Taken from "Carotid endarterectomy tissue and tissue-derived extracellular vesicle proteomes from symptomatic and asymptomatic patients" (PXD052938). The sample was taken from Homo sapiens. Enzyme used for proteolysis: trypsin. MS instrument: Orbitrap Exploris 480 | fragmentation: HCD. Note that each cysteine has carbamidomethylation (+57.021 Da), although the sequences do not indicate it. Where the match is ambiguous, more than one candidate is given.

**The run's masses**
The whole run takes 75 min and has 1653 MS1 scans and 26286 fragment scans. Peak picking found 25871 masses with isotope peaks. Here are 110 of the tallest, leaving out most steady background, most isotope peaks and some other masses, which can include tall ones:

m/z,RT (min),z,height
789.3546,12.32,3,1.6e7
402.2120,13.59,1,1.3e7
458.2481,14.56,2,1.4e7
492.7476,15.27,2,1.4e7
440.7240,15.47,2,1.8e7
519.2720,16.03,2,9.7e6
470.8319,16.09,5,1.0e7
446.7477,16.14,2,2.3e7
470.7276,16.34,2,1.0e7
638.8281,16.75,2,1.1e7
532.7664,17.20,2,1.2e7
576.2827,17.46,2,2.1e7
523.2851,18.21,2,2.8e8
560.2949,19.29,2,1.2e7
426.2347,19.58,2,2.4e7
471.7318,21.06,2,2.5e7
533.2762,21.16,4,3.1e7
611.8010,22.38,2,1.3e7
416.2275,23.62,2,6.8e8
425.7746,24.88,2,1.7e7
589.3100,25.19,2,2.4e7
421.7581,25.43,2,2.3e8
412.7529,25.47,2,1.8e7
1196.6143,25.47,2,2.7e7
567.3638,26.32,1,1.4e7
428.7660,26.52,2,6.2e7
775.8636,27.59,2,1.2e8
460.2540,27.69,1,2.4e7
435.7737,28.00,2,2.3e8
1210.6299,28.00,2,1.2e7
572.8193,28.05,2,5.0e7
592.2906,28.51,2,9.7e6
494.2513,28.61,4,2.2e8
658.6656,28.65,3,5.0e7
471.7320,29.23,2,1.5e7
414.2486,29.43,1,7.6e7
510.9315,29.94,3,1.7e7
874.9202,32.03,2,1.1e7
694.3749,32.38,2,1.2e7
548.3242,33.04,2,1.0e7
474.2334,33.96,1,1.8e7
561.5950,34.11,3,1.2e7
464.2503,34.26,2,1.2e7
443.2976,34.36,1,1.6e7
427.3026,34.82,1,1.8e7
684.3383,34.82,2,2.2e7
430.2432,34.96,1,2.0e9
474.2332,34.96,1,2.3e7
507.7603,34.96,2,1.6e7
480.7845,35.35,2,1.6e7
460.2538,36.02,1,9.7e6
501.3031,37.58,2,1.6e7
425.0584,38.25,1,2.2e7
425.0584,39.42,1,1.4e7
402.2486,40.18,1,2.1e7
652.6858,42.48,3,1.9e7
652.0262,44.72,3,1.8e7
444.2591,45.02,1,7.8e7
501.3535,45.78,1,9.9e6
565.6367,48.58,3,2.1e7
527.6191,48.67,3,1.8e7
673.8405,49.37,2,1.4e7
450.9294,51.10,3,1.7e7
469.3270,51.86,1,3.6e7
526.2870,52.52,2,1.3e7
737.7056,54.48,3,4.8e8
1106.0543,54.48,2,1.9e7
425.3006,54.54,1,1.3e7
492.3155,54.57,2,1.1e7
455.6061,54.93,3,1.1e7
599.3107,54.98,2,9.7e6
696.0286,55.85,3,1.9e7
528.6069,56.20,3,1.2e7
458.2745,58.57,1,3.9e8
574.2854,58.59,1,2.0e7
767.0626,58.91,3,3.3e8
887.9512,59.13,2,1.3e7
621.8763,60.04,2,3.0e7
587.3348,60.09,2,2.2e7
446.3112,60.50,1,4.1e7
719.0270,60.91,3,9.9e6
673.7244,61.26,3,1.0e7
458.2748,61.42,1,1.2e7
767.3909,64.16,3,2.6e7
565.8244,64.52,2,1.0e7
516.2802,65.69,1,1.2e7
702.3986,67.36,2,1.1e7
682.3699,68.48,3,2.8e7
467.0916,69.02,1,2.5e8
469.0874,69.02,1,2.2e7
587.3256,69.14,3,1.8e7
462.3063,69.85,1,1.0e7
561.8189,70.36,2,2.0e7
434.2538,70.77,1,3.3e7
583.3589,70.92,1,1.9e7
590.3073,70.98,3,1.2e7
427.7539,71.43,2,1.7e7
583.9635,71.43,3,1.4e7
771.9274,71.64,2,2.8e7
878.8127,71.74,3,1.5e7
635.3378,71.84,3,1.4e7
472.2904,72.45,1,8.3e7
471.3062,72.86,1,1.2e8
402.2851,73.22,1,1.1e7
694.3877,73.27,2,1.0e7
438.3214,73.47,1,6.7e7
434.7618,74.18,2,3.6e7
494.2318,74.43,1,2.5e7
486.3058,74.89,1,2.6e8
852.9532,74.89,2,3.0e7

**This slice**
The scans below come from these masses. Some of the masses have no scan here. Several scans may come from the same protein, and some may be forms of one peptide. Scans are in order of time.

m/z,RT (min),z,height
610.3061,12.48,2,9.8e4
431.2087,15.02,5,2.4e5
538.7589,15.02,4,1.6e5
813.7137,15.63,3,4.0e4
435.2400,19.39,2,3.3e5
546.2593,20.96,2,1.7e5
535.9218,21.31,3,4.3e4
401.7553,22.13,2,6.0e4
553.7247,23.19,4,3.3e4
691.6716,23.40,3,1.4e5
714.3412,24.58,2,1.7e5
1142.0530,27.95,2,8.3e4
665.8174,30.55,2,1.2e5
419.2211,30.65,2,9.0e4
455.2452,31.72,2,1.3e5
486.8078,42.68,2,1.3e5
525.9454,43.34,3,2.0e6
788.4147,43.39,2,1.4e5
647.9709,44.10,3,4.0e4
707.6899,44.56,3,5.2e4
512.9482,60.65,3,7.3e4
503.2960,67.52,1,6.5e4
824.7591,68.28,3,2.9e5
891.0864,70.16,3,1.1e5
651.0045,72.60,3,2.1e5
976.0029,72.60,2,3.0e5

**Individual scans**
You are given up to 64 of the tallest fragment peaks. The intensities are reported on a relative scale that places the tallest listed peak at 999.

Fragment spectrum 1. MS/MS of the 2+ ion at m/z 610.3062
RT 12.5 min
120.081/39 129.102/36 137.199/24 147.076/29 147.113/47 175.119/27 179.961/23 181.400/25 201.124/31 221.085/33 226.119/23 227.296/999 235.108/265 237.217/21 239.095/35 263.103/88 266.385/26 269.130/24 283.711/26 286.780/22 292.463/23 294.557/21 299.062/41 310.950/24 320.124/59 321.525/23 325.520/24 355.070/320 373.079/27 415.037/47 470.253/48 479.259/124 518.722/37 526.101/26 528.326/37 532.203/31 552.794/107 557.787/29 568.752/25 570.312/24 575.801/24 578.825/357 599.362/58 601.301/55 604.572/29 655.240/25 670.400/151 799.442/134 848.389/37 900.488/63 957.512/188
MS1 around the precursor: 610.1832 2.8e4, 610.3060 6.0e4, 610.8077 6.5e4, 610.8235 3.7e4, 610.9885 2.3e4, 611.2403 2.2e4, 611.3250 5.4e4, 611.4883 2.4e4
Leading candidate: DFGTEAARPQK
Conf.: secure
Could also be: none close
Peaks accounted for: 120.081 (imm F), 129.102 (y1-H2O), 147.113 (y1), 235.108 (a2), 263.103 (b2), 320.124 (b3), 470.253 (y9-H2O^2), 479.259 (y9^2), 528.326 (y4), 532.203 (b5-H2O), 552.794 (y10^2), 599.362 (y5), 601.301 (parent-H2O^2), 670.400 (y6), 799.442 (y7), 848.389 (b8), 900.488 (y8), 957.512 (y9)

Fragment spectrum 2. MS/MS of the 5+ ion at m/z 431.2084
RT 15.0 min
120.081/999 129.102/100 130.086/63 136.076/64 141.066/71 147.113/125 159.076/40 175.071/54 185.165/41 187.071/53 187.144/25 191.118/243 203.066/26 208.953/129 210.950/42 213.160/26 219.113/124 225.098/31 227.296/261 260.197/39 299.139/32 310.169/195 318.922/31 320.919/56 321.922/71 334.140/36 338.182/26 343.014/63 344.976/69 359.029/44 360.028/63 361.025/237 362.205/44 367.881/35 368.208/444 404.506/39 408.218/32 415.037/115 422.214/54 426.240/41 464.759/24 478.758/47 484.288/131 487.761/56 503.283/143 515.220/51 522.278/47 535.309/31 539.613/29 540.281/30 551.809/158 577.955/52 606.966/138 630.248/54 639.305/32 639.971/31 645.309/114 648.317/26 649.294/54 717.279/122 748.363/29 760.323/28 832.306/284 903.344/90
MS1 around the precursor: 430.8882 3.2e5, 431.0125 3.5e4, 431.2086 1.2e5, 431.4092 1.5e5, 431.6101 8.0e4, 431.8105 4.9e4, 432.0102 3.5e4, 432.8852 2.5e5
Leading candidate: FADSDQDRDPHRLN(deam)SHLK
Conf.: probable
Could also be: none close
Peaks accounted for: 120.081 (imm F), 129.102 (y1-H2O), 130.086 (y1-NH3), 147.113 (y1), 159.076 (int(AD-CO)), 175.071 (int(DS-CO)), 187.071 (int(AD)), 191.118 (a2), 203.066 (int(DS)), 219.113 (b2), 225.098 (int(SH)), 260.197 (y2), 334.140 (b3), 338.182 (int(SHL)), 368.208 (y9^3), 426.240 (y7-NH3^2), 484.288 (y4), 503.283 (y8^2), 515.220 (int(DQDR)), 522.278 (int(HRLN(deam))), 539.613 (y13^3), 551.809 (y9^2), 577.955 (y14^3), 606.966 (y15^3), 645.309 (y16^3)

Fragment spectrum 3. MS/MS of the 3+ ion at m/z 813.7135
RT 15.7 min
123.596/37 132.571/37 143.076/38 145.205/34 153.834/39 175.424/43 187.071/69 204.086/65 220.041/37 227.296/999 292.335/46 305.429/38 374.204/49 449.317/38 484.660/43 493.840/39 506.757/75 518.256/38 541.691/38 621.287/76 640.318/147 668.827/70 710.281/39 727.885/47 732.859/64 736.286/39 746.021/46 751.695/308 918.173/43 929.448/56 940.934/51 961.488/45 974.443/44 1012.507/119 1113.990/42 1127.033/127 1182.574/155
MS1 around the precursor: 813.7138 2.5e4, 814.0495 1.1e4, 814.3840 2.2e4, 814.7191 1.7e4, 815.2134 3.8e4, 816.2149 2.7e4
Leading candidate: GEP(ox)GPQGHAGAQGPP(ox)GPP(ox)GINGSP(ox)GGK
Conf.: outside chance
Could also be: none close
Peaks accounted for: 187.071 (b2), 374.204 (y4), 506.757 (y11^2), 518.256 (y6), 640.318 (y14^2), 668.827 (y15^2), 732.859 (y16^2), 751.695 (y25^3), 929.448 (y21^2), 1012.507 (y11), 1127.033 (y25^2), 1182.574 (y13)

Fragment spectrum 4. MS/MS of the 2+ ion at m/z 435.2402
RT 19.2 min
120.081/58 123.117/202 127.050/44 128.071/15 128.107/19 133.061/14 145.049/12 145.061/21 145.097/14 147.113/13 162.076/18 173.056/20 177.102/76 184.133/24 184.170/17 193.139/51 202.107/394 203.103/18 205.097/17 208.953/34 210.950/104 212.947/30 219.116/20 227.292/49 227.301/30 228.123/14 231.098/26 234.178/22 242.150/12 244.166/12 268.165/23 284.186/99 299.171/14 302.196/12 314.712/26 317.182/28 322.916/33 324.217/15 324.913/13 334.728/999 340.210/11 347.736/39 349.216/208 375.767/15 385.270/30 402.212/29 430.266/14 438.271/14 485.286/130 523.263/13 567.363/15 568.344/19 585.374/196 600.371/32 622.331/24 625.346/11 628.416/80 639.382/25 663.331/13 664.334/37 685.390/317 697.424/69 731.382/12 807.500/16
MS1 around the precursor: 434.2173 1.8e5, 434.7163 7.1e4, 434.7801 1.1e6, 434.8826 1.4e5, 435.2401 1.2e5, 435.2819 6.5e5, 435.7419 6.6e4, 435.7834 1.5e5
Leading candidate: GDPGLIGP(ox)K
Conf.: uncertain
Could also be: none close
Peaks accounted for: 145.061 (a2), 147.113 (y1), 173.056 (b2), 242.150 (y2-H2O), 299.171 (y3-H2O), 317.182 (y3), 349.216 (y7^2), 430.266 (y4), 600.371 (y6), 697.424 (y7)

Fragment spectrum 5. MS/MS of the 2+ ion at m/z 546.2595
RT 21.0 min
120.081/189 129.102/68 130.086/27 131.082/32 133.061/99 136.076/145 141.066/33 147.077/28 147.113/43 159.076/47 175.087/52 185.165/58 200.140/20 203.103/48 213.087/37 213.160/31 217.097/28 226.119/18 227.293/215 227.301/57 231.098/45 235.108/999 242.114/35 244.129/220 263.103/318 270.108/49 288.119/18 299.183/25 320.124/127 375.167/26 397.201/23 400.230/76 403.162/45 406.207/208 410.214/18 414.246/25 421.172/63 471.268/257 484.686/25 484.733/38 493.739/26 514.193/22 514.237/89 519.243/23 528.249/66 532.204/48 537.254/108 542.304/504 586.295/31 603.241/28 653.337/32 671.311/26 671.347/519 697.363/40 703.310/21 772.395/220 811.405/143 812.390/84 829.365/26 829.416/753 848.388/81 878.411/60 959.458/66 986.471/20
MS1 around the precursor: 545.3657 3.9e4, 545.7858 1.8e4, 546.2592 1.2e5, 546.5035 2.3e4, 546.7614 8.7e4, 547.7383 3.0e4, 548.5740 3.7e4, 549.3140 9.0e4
Compared with scan 1, the neutral mass is about 128.09 Da lighter. Recurring here: that scan's b2, b3 and b8. Moved by the same mass: scan 1's y4 to 400.230 (y3 here), y5 to 471.268 (y4 here), y6 to 542.304 (y5 here), y7 to 671.347 (y6 here), y8 to 772.395 (y7 here).
Leading candidate: DFGTEAARPQ
Conf.: secure
Could also be: none close
Peaks accounted for: 120.081 (imm F), 131.082 (int(GT-CO)), 141.066 (int(GT-H2O)), 147.077 (y1), 159.076 (int(GT)), 203.103 (int(TE-CO)), 213.087 (int(TE-H2O)), 226.119 (y2-H2O), 231.098 (int(TE)), 235.108 (a2), 244.129 (y2), 263.103 (b2), 270.108 (int(GTE-H2O)), 288.119 (int(GTE)), 299.183 (int(AAR)), 320.124 (b3), 400.230 (y3), 403.162 (b4-H2O), 406.207 (y8-H2O^2), 421.172 (b4), 471.268 (y4), 532.204 (b5-H2O), 537.254 (parent-H2O^2), 542.304 (y5), 603.241 (b6-H2O), 653.337 (y6-H2O), 671.347 (y6), 772.395 (y7), 811.405 (y8-H2O), 812.390 (y8-NH3), 829.416 (y8), 848.388 (b8), 959.458 (y9-NH3)

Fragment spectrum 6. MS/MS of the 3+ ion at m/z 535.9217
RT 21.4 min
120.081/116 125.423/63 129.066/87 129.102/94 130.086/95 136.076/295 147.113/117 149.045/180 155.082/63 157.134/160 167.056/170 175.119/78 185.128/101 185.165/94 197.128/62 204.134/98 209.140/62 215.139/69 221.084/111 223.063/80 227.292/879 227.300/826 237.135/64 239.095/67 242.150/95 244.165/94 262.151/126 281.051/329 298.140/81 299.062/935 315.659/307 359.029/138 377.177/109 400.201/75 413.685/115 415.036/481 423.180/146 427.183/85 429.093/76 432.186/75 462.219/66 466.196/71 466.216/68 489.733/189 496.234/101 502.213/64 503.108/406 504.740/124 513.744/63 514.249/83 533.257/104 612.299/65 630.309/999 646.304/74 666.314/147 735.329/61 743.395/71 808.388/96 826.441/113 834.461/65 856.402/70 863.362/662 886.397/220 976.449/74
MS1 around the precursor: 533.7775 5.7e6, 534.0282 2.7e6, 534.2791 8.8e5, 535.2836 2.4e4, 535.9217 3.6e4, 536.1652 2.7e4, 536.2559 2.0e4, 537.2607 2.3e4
Leading candidate: ERW(kyn)GSNELPAEEGK
Conf.: outside chance
Could also be: none close
Peaks accounted for: 129.102 (y1-H2O), 130.086 (y1-NH3), 147.113 (y1), 204.134 (y2), 298.140 (int(PAE)), 315.659 (y6^2), 423.180 (b7-H2O^2), 427.183 (int(PAEE)), 432.186 (b7^2), 462.219 (y4), 612.299 (y6-H2O), 630.309 (y6), 743.395 (y7), 863.362 (b7), 976.449 (b8)

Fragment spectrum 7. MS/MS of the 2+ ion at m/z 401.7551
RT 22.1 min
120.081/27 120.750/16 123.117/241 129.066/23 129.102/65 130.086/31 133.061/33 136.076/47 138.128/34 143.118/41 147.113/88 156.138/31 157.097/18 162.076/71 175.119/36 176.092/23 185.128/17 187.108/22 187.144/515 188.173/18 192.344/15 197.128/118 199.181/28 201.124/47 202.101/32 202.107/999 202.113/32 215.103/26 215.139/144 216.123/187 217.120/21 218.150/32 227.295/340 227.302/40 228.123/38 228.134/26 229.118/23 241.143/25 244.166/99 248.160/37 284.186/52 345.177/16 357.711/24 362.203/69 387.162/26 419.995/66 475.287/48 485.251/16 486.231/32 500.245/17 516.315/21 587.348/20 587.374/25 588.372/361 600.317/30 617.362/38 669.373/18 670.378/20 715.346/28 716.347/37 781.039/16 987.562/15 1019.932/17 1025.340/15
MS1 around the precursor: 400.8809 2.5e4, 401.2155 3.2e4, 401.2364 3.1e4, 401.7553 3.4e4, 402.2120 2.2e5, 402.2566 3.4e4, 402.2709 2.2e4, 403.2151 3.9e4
Leading candidate: TILLNTK
Conf.: probable
Could also be: none close
Peaks accounted for: 129.102 (y1-H2O), 130.086 (y1-NH3), 147.113 (y1), 187.144 (a2), 197.128 (b2-H2O), 215.139 (b2), 248.160 (y2), 345.177 (y3-NH3), 362.203 (y3), 475.287 (y4), 588.372 (y5)

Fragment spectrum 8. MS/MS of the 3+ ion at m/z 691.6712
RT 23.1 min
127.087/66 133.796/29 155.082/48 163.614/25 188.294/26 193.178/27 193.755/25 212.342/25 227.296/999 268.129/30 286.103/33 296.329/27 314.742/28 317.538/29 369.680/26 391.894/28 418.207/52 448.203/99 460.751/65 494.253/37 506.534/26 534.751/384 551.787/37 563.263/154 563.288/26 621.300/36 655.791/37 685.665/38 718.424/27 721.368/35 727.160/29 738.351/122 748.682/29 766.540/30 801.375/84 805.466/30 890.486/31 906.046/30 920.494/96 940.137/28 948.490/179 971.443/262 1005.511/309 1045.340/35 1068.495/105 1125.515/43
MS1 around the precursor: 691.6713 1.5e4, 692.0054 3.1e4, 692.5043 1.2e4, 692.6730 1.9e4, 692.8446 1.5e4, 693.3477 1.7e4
Leading candidate: DGPRGPTGPIGPP(ox)GP(ox)AGQP(ox)GDK
Conf.: outside chance
Could also be: none close
Peaks accounted for: 127.087 (int(GP-CO)), 155.082 (int(GP)), 268.129 (int(GPP(ox))), 286.103 (int(P(ox)GD)), 369.680 (b8^2), 418.207 (b9^2), 494.253 (b11-H2O^2), 534.751 (y11^2), 551.787 (b12^2), 563.263 (y12^2), 685.665 (parent-H2O^3), 738.351 (b8), 801.375 (y8), 920.494 (a10), 948.490 (b10), 971.443 (y10), 1005.511 (b11), 1068.495 (y11), 1125.515 (y12)

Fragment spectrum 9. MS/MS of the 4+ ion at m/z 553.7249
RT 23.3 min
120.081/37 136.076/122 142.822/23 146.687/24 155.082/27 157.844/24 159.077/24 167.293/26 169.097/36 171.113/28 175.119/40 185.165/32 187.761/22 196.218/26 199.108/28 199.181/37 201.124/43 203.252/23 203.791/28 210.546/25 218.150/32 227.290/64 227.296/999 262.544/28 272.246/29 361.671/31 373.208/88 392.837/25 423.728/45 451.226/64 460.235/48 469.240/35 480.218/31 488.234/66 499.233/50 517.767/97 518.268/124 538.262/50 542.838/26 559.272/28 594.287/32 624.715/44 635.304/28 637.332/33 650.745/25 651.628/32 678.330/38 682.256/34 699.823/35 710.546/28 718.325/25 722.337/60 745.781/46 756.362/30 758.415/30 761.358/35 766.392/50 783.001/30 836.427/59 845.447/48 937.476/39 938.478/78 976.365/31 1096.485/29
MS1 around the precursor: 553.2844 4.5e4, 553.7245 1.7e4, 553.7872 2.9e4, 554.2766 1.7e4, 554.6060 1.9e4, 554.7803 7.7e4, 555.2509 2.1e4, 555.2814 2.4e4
Leading candidate: M(ox)DDDSYSHHSGLEYADPEK
Conf.: probable
Could also be: none close
Peaks accounted for: 136.076 (imm Y), 361.671 (y6^2), 373.208 (y3), 488.234 (y4), 559.272 (y5), 624.715 (b11^2), 722.337 (y6), 745.781 (b13^2)
Apparently also in the isolation window: APTAQVESFR [z=2] - 169.097 (b2), 175.119 (y1), 469.240 (b5), 538.262 (y4), 637.332 (y5), 836.427 (y7), 937.476 (y8)

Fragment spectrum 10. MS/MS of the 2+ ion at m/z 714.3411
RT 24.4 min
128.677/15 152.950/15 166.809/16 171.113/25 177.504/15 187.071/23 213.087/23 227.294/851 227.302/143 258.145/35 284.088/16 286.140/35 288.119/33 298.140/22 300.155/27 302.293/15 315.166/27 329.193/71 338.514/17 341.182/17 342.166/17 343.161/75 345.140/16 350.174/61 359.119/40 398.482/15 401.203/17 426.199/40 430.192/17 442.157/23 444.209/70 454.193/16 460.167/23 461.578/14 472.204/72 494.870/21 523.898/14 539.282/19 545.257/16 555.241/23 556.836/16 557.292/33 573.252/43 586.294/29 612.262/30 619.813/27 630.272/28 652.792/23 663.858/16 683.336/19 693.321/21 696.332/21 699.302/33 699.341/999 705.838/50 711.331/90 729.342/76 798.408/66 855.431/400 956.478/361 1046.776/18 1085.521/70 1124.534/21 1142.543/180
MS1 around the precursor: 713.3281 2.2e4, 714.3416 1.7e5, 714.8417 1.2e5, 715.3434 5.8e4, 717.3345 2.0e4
Leading candidate: GDIGETGVP(ox)GAEGPR
Conf.: favoured
Could also be: none close
Peaks accounted for: 171.113 (int(IG)), 187.071 (int(GE)), 258.145 (a3), 286.140 (b3), 288.119 (int(GET)), 300.155 (int(IGE)), 315.166 (a4), 329.193 (y3), 341.182 (int(VP(ox)GA)), 343.161 (b4), 345.140 (int(GETG)), 350.174 (y7^2), 401.203 (int(IGET)), 444.209 (a5), 454.193 (b5-H2O), 472.204 (b5), 545.257 (a6), 555.241 (b6-H2O), 573.252 (b6), 586.294 (y6), 612.262 (b7-H2O), 630.272 (b7), 699.341 (y7), 711.331 (b8-H2O), 729.342 (b8), 798.408 (y8), 855.431 (y9), 956.478 (y10), 1085.521 (y11), 1124.534 (y12-H2O), 1142.543 (y12)

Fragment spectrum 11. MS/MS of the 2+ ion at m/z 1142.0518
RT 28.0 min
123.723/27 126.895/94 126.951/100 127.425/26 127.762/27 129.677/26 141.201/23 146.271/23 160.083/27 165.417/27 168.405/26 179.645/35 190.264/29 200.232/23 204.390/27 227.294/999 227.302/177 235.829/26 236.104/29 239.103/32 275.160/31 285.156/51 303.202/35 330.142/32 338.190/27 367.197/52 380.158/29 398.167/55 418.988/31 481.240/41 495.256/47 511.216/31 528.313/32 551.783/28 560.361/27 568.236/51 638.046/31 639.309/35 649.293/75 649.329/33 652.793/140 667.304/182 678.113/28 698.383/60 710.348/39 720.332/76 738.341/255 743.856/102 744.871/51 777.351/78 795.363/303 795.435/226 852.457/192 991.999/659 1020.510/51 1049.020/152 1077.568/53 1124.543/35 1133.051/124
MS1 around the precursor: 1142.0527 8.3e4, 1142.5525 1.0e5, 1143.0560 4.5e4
Leading candidate: GEGGPP(ox)GVAGPP(ox)GGSGPAGPP(ox)GPQGVK
Conf.: favoured
Could also be: none close
Peaks accounted for: 285.156 (int(QGV)), 303.202 (y3), 367.197 (int(PP(ox)GV)), 380.158 (b5-H2O), 398.167 (b5), 495.256 (int(PP(ox)GVAG)), 511.216 (b6), 528.313 (y5), 568.236 (b7), 639.309 (a8), 649.293 (b8-H2O), 667.304 (b8), 698.383 (y7), 710.348 (a9), 720.332 (b9-H2O), 738.341 (b9), 744.871 (y17^2), 777.351 (b10-H2O), 795.363 (b10), 795.435 (y8), 852.457 (y9), 991.999 (y23^2), 1020.510 (y24^2), 1049.020 (y25^2), 1077.568 (y12), 1133.051 (parent-H2O^2)

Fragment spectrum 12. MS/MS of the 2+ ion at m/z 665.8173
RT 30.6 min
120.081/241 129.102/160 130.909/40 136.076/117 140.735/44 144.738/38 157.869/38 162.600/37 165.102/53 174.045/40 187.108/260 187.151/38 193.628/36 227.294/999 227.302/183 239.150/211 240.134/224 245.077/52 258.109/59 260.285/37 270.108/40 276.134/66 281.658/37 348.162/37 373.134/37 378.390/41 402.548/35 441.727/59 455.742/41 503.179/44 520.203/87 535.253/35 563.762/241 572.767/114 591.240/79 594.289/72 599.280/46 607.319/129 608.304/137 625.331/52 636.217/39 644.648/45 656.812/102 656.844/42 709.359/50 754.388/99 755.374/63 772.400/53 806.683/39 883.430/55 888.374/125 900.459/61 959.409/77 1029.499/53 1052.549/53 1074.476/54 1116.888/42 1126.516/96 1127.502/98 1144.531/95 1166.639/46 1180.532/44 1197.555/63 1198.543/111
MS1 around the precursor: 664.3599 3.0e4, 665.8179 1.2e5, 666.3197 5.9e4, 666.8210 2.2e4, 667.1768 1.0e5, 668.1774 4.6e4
Leading candidate: QKPDGVFQEDAP
Conf.: secure
Could also be: none close
Peaks accounted for: 120.081 (imm F), 187.108 (y2), 239.150 (b2-H2O), 240.134 (b2-NH3), 245.077 (int(ED)), 258.109 (int(QE)), 270.108 (int(PDG)), 276.134 (int(FQ)), 373.134 (int(QED)), 441.727 (b8-H2O^2), 520.203 (int(FQED)), 563.762 (b10-H2O^2), 572.767 (b10^2), 599.280 (b11-H2O^2), 607.319 (b6-H2O), 608.304 (b6-NH3), 625.331 (b6), 656.812 (parent-H2O^2), 754.388 (b7-H2O), 755.374 (b7-NH3), 772.400 (b7), 883.430 (b8-NH3), 900.459 (b8), 959.409 (y9-H2O), 1029.499 (b9), 1074.476 (y10), 1126.516 (b10-H2O), 1127.502 (b10-NH3), 1144.531 (b10), 1197.555 (b11-H2O), 1198.543 (b11-NH3)

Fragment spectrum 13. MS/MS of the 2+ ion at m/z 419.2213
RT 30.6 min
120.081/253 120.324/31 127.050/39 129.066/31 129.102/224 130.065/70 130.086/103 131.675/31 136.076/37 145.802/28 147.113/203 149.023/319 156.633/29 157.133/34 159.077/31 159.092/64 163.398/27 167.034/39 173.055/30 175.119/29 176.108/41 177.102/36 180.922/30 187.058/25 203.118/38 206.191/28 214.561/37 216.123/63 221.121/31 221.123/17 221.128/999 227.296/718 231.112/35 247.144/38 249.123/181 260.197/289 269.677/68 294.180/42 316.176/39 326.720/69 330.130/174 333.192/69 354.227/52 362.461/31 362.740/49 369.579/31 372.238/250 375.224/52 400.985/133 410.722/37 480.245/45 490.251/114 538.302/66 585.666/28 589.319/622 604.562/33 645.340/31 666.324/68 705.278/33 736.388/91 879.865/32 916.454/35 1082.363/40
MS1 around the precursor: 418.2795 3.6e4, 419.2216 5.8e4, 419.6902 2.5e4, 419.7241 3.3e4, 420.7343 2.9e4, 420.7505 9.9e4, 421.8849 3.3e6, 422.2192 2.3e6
Leading candidate: TFVDDIK
Conf.: secure
Could also be: none close
Peaks accounted for: 120.081 (imm F), 129.102 (y1-H2O), 130.086 (y1-NH3), 147.113 (y1), 221.128 (a2), 231.112 (b2-H2O), 247.144 (int(FV)), 249.123 (b2), 260.197 (y2), 330.130 (int(VDD)), 375.224 (y3), 490.251 (y4), 589.319 (y5), 736.388 (y6)

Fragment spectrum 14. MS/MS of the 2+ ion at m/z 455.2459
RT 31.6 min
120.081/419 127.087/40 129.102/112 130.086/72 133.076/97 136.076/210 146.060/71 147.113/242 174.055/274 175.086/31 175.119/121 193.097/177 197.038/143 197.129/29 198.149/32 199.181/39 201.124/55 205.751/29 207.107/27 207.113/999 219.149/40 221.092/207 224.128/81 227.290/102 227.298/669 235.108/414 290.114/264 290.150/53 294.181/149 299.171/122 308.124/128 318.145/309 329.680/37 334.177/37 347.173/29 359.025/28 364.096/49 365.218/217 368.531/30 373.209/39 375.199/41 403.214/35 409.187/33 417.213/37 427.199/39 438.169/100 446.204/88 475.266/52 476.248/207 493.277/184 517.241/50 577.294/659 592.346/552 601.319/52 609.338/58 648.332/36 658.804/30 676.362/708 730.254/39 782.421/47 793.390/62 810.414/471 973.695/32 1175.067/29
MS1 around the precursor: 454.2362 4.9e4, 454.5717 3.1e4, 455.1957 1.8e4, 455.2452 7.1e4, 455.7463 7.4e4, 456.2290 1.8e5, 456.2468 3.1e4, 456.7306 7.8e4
Leading candidate: VW(diox)VQAFK
Conf.: probable
Could also be: none close
Peaks accounted for: 120.081 (imm F), 129.102 (y1-H2O), 130.086 (y1-NH3), 147.113 (y1), 290.150 (a2), 294.181 (y2), 299.171 (int(VQA)), 318.145 (b2), 347.173 (int(QAF)), 365.218 (y3), 417.213 (b3), 446.204 (int(W(diox)VQ)), 475.266 (y4-H2O), 476.248 (y4-NH3), 493.277 (y4), 517.241 (int(W(diox)VQA)), 592.346 (y5), 793.390 (y6-NH3), 810.414 (y6)

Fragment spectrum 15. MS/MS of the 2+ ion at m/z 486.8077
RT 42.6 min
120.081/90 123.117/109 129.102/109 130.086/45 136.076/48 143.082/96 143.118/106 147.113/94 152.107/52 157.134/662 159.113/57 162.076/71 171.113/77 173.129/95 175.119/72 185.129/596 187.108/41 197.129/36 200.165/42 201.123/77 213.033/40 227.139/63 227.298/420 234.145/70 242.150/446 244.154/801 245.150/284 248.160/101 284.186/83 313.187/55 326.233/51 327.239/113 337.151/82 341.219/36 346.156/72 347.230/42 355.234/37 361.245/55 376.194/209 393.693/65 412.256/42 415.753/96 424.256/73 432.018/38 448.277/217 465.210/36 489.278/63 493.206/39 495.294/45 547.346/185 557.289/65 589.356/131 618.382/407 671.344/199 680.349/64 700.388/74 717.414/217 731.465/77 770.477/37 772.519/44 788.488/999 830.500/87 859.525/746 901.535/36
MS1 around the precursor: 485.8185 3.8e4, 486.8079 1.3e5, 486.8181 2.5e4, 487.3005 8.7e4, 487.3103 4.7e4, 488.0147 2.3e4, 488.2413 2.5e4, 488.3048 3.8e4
Leading candidate: LQVAITISK
Conf.: secure
Could also be: none close
Peaks accounted for: 129.102 (y1-H2O), 130.086 (y1-NH3), 147.113 (y1), 234.145 (y2), 242.150 (b2), 341.219 (b3), 347.230 (y3), 412.256 (b4), 448.277 (y4), 731.465 (y7), 859.525 (y8)
Apparently also in the isolation window: IAGLAVSLTK [z=2] - 185.129 (b2), 248.160 (y2), 355.234 (b4), 361.245 (y3), 547.346 (y5), 618.382 (y6), 788.488 (y8)

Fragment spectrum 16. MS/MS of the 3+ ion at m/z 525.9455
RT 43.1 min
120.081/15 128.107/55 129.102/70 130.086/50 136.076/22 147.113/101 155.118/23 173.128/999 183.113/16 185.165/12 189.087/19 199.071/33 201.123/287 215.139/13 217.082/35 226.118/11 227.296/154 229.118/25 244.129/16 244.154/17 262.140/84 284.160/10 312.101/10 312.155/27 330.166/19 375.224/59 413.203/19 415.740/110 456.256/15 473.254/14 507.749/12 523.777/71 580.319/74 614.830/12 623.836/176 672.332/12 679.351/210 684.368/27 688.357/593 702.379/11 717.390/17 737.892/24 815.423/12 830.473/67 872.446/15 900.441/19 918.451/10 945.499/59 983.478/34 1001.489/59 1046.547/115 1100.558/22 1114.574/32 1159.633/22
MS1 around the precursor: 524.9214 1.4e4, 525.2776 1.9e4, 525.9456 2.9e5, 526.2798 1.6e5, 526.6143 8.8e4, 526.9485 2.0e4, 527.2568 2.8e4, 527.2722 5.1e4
Leading candidate: TVESITDIRADIDK
Conf.: secure
Could also be: none close
Peaks accounted for: 129.102 (y1-H2O), 130.086 (y1-NH3), 147.113 (y1), 173.128 (a2), 183.113 (b2-H2O), 189.087 (int(ES-CO)), 199.071 (int(ES-H2O)), 201.123 (b2), 215.139 (int(IT)), 217.082 (int(ES)), 229.118 (int(VE)), 244.129 (y2-H2O), 262.140 (y2), 312.155 (b3-H2O), 330.166 (b3), 375.224 (y3), 415.740 (y7^2), 456.256 (int(DIRA)), 473.254 (y8^2), 523.777 (y9^2), 580.319 (y10^2), 614.830 (y11-H2O^2), 623.836 (y11^2), 679.351 (y12-H2O^2), 688.357 (y12^2), 717.390 (y6), 737.892 (y13^2), 830.473 (y7), 945.499 (y8), 1046.547 (y9), 1159.633 (y10)

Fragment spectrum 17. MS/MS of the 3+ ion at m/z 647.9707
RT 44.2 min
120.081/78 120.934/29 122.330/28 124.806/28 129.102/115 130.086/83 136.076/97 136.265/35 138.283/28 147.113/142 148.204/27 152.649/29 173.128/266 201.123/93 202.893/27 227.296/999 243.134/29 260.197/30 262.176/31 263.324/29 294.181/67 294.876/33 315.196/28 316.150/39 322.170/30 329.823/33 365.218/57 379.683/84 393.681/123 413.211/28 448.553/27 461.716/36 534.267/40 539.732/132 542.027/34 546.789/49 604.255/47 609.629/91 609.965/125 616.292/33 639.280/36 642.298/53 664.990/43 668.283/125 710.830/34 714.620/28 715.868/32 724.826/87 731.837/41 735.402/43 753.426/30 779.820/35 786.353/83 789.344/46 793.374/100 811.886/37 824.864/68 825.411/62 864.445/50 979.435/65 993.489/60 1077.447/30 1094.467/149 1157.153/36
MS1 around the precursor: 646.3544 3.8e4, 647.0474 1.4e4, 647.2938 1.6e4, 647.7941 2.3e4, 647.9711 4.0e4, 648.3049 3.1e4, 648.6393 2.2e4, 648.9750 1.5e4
Leading candidate: N(deam)FRTEHYEEQIEAFK
Conf.: probable
Could also be: none close
Peaks accounted for: 120.081 (imm F), 129.102 (y1-H2O), 130.086 (y1-NH3), 136.076 (imm Y), 147.113 (y1), 294.181 (y2), 365.218 (y3), 393.681 (b6^2), 534.267 (int(FRTE)), 539.732 (b8^2), 604.255 (b9^2), 609.629 (y14^3), 609.965 (y14^3 13C), 642.298 (parent-NH3^3), 668.283 (b10^2), 724.826 (b11^2), 735.402 (y6), 786.353 (b6), 789.344 (b12^2), 824.864 (b13^2), 864.445 (y7), 993.489 (y8)

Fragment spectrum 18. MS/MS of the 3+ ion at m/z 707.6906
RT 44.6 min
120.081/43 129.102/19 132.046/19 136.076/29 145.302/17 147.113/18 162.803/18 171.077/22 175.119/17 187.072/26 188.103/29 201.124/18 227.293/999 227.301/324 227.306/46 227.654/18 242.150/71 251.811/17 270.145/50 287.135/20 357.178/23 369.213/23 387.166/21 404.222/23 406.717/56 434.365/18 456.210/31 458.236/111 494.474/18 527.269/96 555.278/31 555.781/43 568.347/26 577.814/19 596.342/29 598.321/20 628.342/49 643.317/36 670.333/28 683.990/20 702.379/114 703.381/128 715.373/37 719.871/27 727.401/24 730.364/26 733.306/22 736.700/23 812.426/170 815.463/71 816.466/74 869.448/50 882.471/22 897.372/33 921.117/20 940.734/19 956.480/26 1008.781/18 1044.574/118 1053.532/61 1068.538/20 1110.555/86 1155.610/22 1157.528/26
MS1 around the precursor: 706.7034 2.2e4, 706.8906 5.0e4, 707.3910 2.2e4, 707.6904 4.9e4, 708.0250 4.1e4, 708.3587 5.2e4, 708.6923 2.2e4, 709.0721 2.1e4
Leading candidate: GEP(ox)GVVGAVGTAGPSGPSGLPGER
Conf.: favoured
Could also be: none close
Peaks accounted for: 175.119 (y1), 187.072 (b2), 270.145 (int(P(ox)GV)), 287.135 (y2-NH3), 369.213 (int(P(ox)GVV)), 406.717 (y8^2), 456.210 (b5), 458.236 (y4), 527.269 (y11^2), 555.278 (b6), 555.781 (y12^2), 628.342 (y6), 670.333 (y15^2), 715.373 (y7), 719.871 (y16^2), 812.426 (y8), 869.448 (y9), 956.480 (y10), 1053.532 (y11), 1068.538 (b13), 1110.555 (y12)

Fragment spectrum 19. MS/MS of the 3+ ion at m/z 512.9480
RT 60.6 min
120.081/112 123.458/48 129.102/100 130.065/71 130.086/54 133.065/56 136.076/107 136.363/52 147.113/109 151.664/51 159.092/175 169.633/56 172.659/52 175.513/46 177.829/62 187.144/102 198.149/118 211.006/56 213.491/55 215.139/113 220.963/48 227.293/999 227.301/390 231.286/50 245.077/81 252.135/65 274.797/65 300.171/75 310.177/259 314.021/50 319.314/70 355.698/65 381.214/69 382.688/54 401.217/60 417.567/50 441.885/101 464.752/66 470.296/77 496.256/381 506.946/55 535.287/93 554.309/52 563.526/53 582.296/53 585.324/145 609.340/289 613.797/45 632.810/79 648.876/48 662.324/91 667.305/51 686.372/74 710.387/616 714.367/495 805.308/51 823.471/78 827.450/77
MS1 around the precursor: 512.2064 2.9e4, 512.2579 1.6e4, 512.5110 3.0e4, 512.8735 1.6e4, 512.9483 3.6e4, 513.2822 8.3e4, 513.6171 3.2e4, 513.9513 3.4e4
Leading candidate: KLEVDEITLWYK
Conf.: secure
Could also be: none close
Peaks accounted for: 129.102 (y1-H2O), 130.086 (y1-NH3), 136.076 (imm Y), 147.113 (y1), 159.092 (imm W), 187.144 (int(IT-CO)), 215.139 (int(IT)), 245.077 (int(DE)), 300.171 (int(LW)), 310.177 (y2), 355.698 (y5^2), 401.217 (int(TLW)), 464.752 (b8^2), 470.296 (b4), 496.256 (y3), 506.946 (parent-H2O^3), 585.324 (b5), 609.340 (y4), 686.372 (a6), 710.387 (y5), 714.367 (b6), 823.471 (y6), 827.450 (b7)

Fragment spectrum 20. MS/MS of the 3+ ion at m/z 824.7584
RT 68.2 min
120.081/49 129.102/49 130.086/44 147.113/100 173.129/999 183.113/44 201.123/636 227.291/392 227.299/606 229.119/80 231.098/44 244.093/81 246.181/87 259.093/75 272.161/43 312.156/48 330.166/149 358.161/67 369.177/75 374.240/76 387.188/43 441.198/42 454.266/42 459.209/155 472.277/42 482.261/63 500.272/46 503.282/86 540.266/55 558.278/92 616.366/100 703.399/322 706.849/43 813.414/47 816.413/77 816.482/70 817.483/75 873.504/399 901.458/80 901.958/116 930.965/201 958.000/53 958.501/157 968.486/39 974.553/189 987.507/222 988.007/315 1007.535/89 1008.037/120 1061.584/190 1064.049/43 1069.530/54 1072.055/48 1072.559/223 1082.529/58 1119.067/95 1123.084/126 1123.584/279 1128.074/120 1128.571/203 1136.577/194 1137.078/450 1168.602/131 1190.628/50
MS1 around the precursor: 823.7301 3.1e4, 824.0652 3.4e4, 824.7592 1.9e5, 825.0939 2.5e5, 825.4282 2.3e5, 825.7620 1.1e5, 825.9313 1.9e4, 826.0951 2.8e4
Leading candidate: TVEEVLGHFGVNESTGLSLEQVK
Conf.: secure
Could also be: none close
Peaks accounted for: 120.081 (imm F), 129.102 (y1-H2O), 130.086 (y1-NH3), 147.113 (y1), 173.129 (a2), 183.113 (b2-H2O), 201.123 (b2), 229.119 (int(VE)), 231.098 (int(EE-CO)), 244.093 (int(NE)), 246.181 (y2), 259.093 (int(EE)), 272.161 (int(TGL)), 312.156 (b3-H2O), 330.166 (b3), 358.161 (int(VEE)), 374.240 (y3), 441.198 (b4-H2O), 459.209 (b4), 503.282 (y4), 540.266 (b5-H2O), 558.278 (b5), 616.366 (y5), 703.399 (y6), 816.482 (y7), 873.504 (y8), 901.458 (y17^2), 901.958 (y17^2 13C), 958.000 (y18^2), 974.553 (y9), 1007.535 (y19^2), 1008.037 (y19^2 13C), 1061.584 (y10), 1069.530 (b10), 1072.055 (y20^2), 1128.074 (y21-NH3^2), 1128.571 (y21-NH3^2 13C), 1136.577 (y21^2), 1137.078 (y21^2 13C), 1168.602 (b11), 1190.628 (y11)

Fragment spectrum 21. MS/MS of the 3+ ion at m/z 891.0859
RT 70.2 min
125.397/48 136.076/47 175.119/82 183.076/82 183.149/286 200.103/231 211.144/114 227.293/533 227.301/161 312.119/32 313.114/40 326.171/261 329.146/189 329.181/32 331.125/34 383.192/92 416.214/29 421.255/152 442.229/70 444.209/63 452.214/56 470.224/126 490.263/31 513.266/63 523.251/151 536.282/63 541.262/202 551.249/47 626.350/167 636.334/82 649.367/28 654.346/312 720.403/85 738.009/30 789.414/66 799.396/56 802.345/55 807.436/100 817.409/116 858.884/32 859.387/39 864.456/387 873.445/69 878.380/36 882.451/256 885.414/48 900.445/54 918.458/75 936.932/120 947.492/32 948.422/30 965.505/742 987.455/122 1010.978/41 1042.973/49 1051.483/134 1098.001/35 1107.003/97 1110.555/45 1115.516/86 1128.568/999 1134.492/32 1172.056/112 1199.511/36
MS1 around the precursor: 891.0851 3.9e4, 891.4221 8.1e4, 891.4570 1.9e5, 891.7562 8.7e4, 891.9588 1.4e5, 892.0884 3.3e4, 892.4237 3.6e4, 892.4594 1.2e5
Leading candidate: AQELQQTGVLGAFESSFW(kyn)HM(ox)QEK
Conf.: probable
Could also be: none close
Peaks accounted for: 183.076 (b2-NH3), 200.103 (b2), 312.119 (b3-NH3), 329.146 (b3), 442.229 (b4), 551.249 (y4), 799.396 (b7), 802.345 (y13^2), 858.884 (y14^2), 859.387 (y14^2 13C), 878.380 (y6), 885.414 (parent-NH3^3), 936.932 (y16^2), 987.455 (y17^2), 1042.973 (y18-NH3^2), 1051.483 (y18^2), 1107.003 (y19-NH3^2), 1115.516 (y19^2), 1172.056 (y20^2), 1199.511 (y9)

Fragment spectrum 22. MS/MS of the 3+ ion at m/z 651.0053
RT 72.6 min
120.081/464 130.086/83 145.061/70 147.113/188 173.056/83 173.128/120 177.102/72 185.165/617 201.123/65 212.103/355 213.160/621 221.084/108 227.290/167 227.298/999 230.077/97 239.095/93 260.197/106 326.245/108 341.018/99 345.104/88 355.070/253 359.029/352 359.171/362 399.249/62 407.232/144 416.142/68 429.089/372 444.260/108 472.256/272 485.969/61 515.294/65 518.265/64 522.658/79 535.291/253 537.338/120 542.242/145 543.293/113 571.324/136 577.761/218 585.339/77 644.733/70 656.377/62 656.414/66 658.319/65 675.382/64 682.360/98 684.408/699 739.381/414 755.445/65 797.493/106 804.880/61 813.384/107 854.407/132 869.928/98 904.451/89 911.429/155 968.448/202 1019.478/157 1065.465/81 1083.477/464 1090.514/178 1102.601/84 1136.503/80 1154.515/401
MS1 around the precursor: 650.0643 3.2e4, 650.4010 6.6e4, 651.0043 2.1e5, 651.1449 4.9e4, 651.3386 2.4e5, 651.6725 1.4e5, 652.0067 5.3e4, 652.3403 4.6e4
Leading candidate: VILPNFLAN(deam)GGDGFQM(ox)IK
Conf.: secure
Could also be: none close
Peaks accounted for: 120.081 (imm F), 130.086 (y1-NH3), 145.061 (int(N(deam)G-CO)), 147.113 (y1), 173.056 (int(N(deam)G)), 185.165 (a2), 212.103 (int(PN)), 213.160 (b2), 230.077 (int(N(deam)GG)), 260.197 (y2), 326.245 (b3), 345.104 (int(N(deam)GGD)), 359.171 (int(PNF)), 407.232 (y3), 472.256 (int(LPNF)), 518.265 (y4-NH3), 535.291 (y4), 537.338 (b5), 542.242 (y10^2), 543.293 (int(PNFLA)), 577.761 (y11^2), 656.414 (a6), 658.319 (int(PNFLAN(deam))), 675.382 (y6-CH4SO), 682.360 (y5), 684.408 (b6), 739.381 (y6), 797.493 (b7), 813.384 (y15^2), 854.407 (y7), 869.928 (y16^2), 904.451 (y9-CH4SO), 911.429 (y8), 968.448 (y9), 1019.478 (y10-CH4SO), 1065.465 (y10-H2O), 1083.477 (y10), 1090.514 (y11-CH4SO), 1136.503 (y11-H2O), 1154.515 (y11)

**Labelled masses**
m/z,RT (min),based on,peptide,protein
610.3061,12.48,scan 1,DFGTEAARPQK,SOST
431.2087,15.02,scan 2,FADSDQDRDPHRLN(deam)SHLK,CAV2
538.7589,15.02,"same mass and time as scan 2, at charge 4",FADSDQDRDPHRLN(deam)SHLK,CAV2
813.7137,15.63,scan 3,GEP(ox)GPQGHAGAQGPP(ox)GPP(ox)GINGSP(ox)GGK (only a guess),"COL3A1, if the peptide is right"
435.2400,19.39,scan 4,GDPGLIGP(ox)K (only a guess),"ADIPOQ, if the peptide is right"
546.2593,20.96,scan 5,DFGTEAARPQ,SOST
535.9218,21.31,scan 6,ERW(kyn)GSNELPAEEGK (only a guess),"ATP2A2, if the peptide is right"
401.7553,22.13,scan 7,TILLNTK,IQGAP1
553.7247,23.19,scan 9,M(ox)DDDSYSHHSGLEYADPEK,CAV2
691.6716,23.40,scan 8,DGPRGPTGPIGPP(ox)GP(ox)AGQP(ox)GDK (only a guess),"COL3A1, if the peptide is right"
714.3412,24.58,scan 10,GDIGETGVP(ox)GAEGPR (uncertain),"ADIPOQ, if the peptide is right"
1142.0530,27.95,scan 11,GEGGPP(ox)GVAGPP(ox)GGSGPAGPP(ox)GPQGVK (uncertain),"COL3A1, if the peptide is right"
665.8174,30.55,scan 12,QKPDGVFQEDAP,C3
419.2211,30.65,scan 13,TFVDDIK,C9
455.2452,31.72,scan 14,VW(diox)VQAFK,LAMP1
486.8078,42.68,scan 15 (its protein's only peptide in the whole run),LQVAITISK,DLEC1 (or a close relative) (rests on one peptide)
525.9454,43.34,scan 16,TVESITDIRADIDK,LAMP1
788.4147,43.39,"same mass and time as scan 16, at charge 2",TVESITDIRADIDK,LAMP1
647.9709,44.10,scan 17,N(deam)FRTEHYEEQIEAFK,C9
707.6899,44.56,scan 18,GEP(ox)GVVGAVGTAGPSGPSGLPGER (uncertain),"COL1A2, if the peptide is right"
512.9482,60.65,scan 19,KLEVDEITLWYK,FAP
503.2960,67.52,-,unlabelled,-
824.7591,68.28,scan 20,TVEEVLGHFGVNESTGLSLEQVK,ATP2A2
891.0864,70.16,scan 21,AQELQQTGVLGAFESSFW(kyn)HM(ox)QEK,LAMB2
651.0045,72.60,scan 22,VILPNFLAN(deam)GGDGFQM(ox)IK,NT5E
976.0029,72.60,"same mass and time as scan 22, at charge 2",VILPNFLAN(deam)GGDGFQM(ox)IK,NT5E

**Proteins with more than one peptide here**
- Scans 1 and 5: 2 peptides of Sclerostin (SOST, Q9BQB4). These scans cover residues 181-191 of its 213 residues.
- Scans 2 and 9: 2 peptides of Caveolin-2 (CAV2, P51636). These scans cover residues 14-50 of its 162 residues.
- Scans 13 and 17: 2 peptides of Complement component C9 (C9, P02748). These scans cover residues 211-225 and 318-324 of its 559 residues.
- Scans 14 and 16: 2 peptides of Lysosome-associated membrane glycoprotein 1 (LAMP1, P11279). These scans cover residues 138-151 and 357-363 of its 417 residues.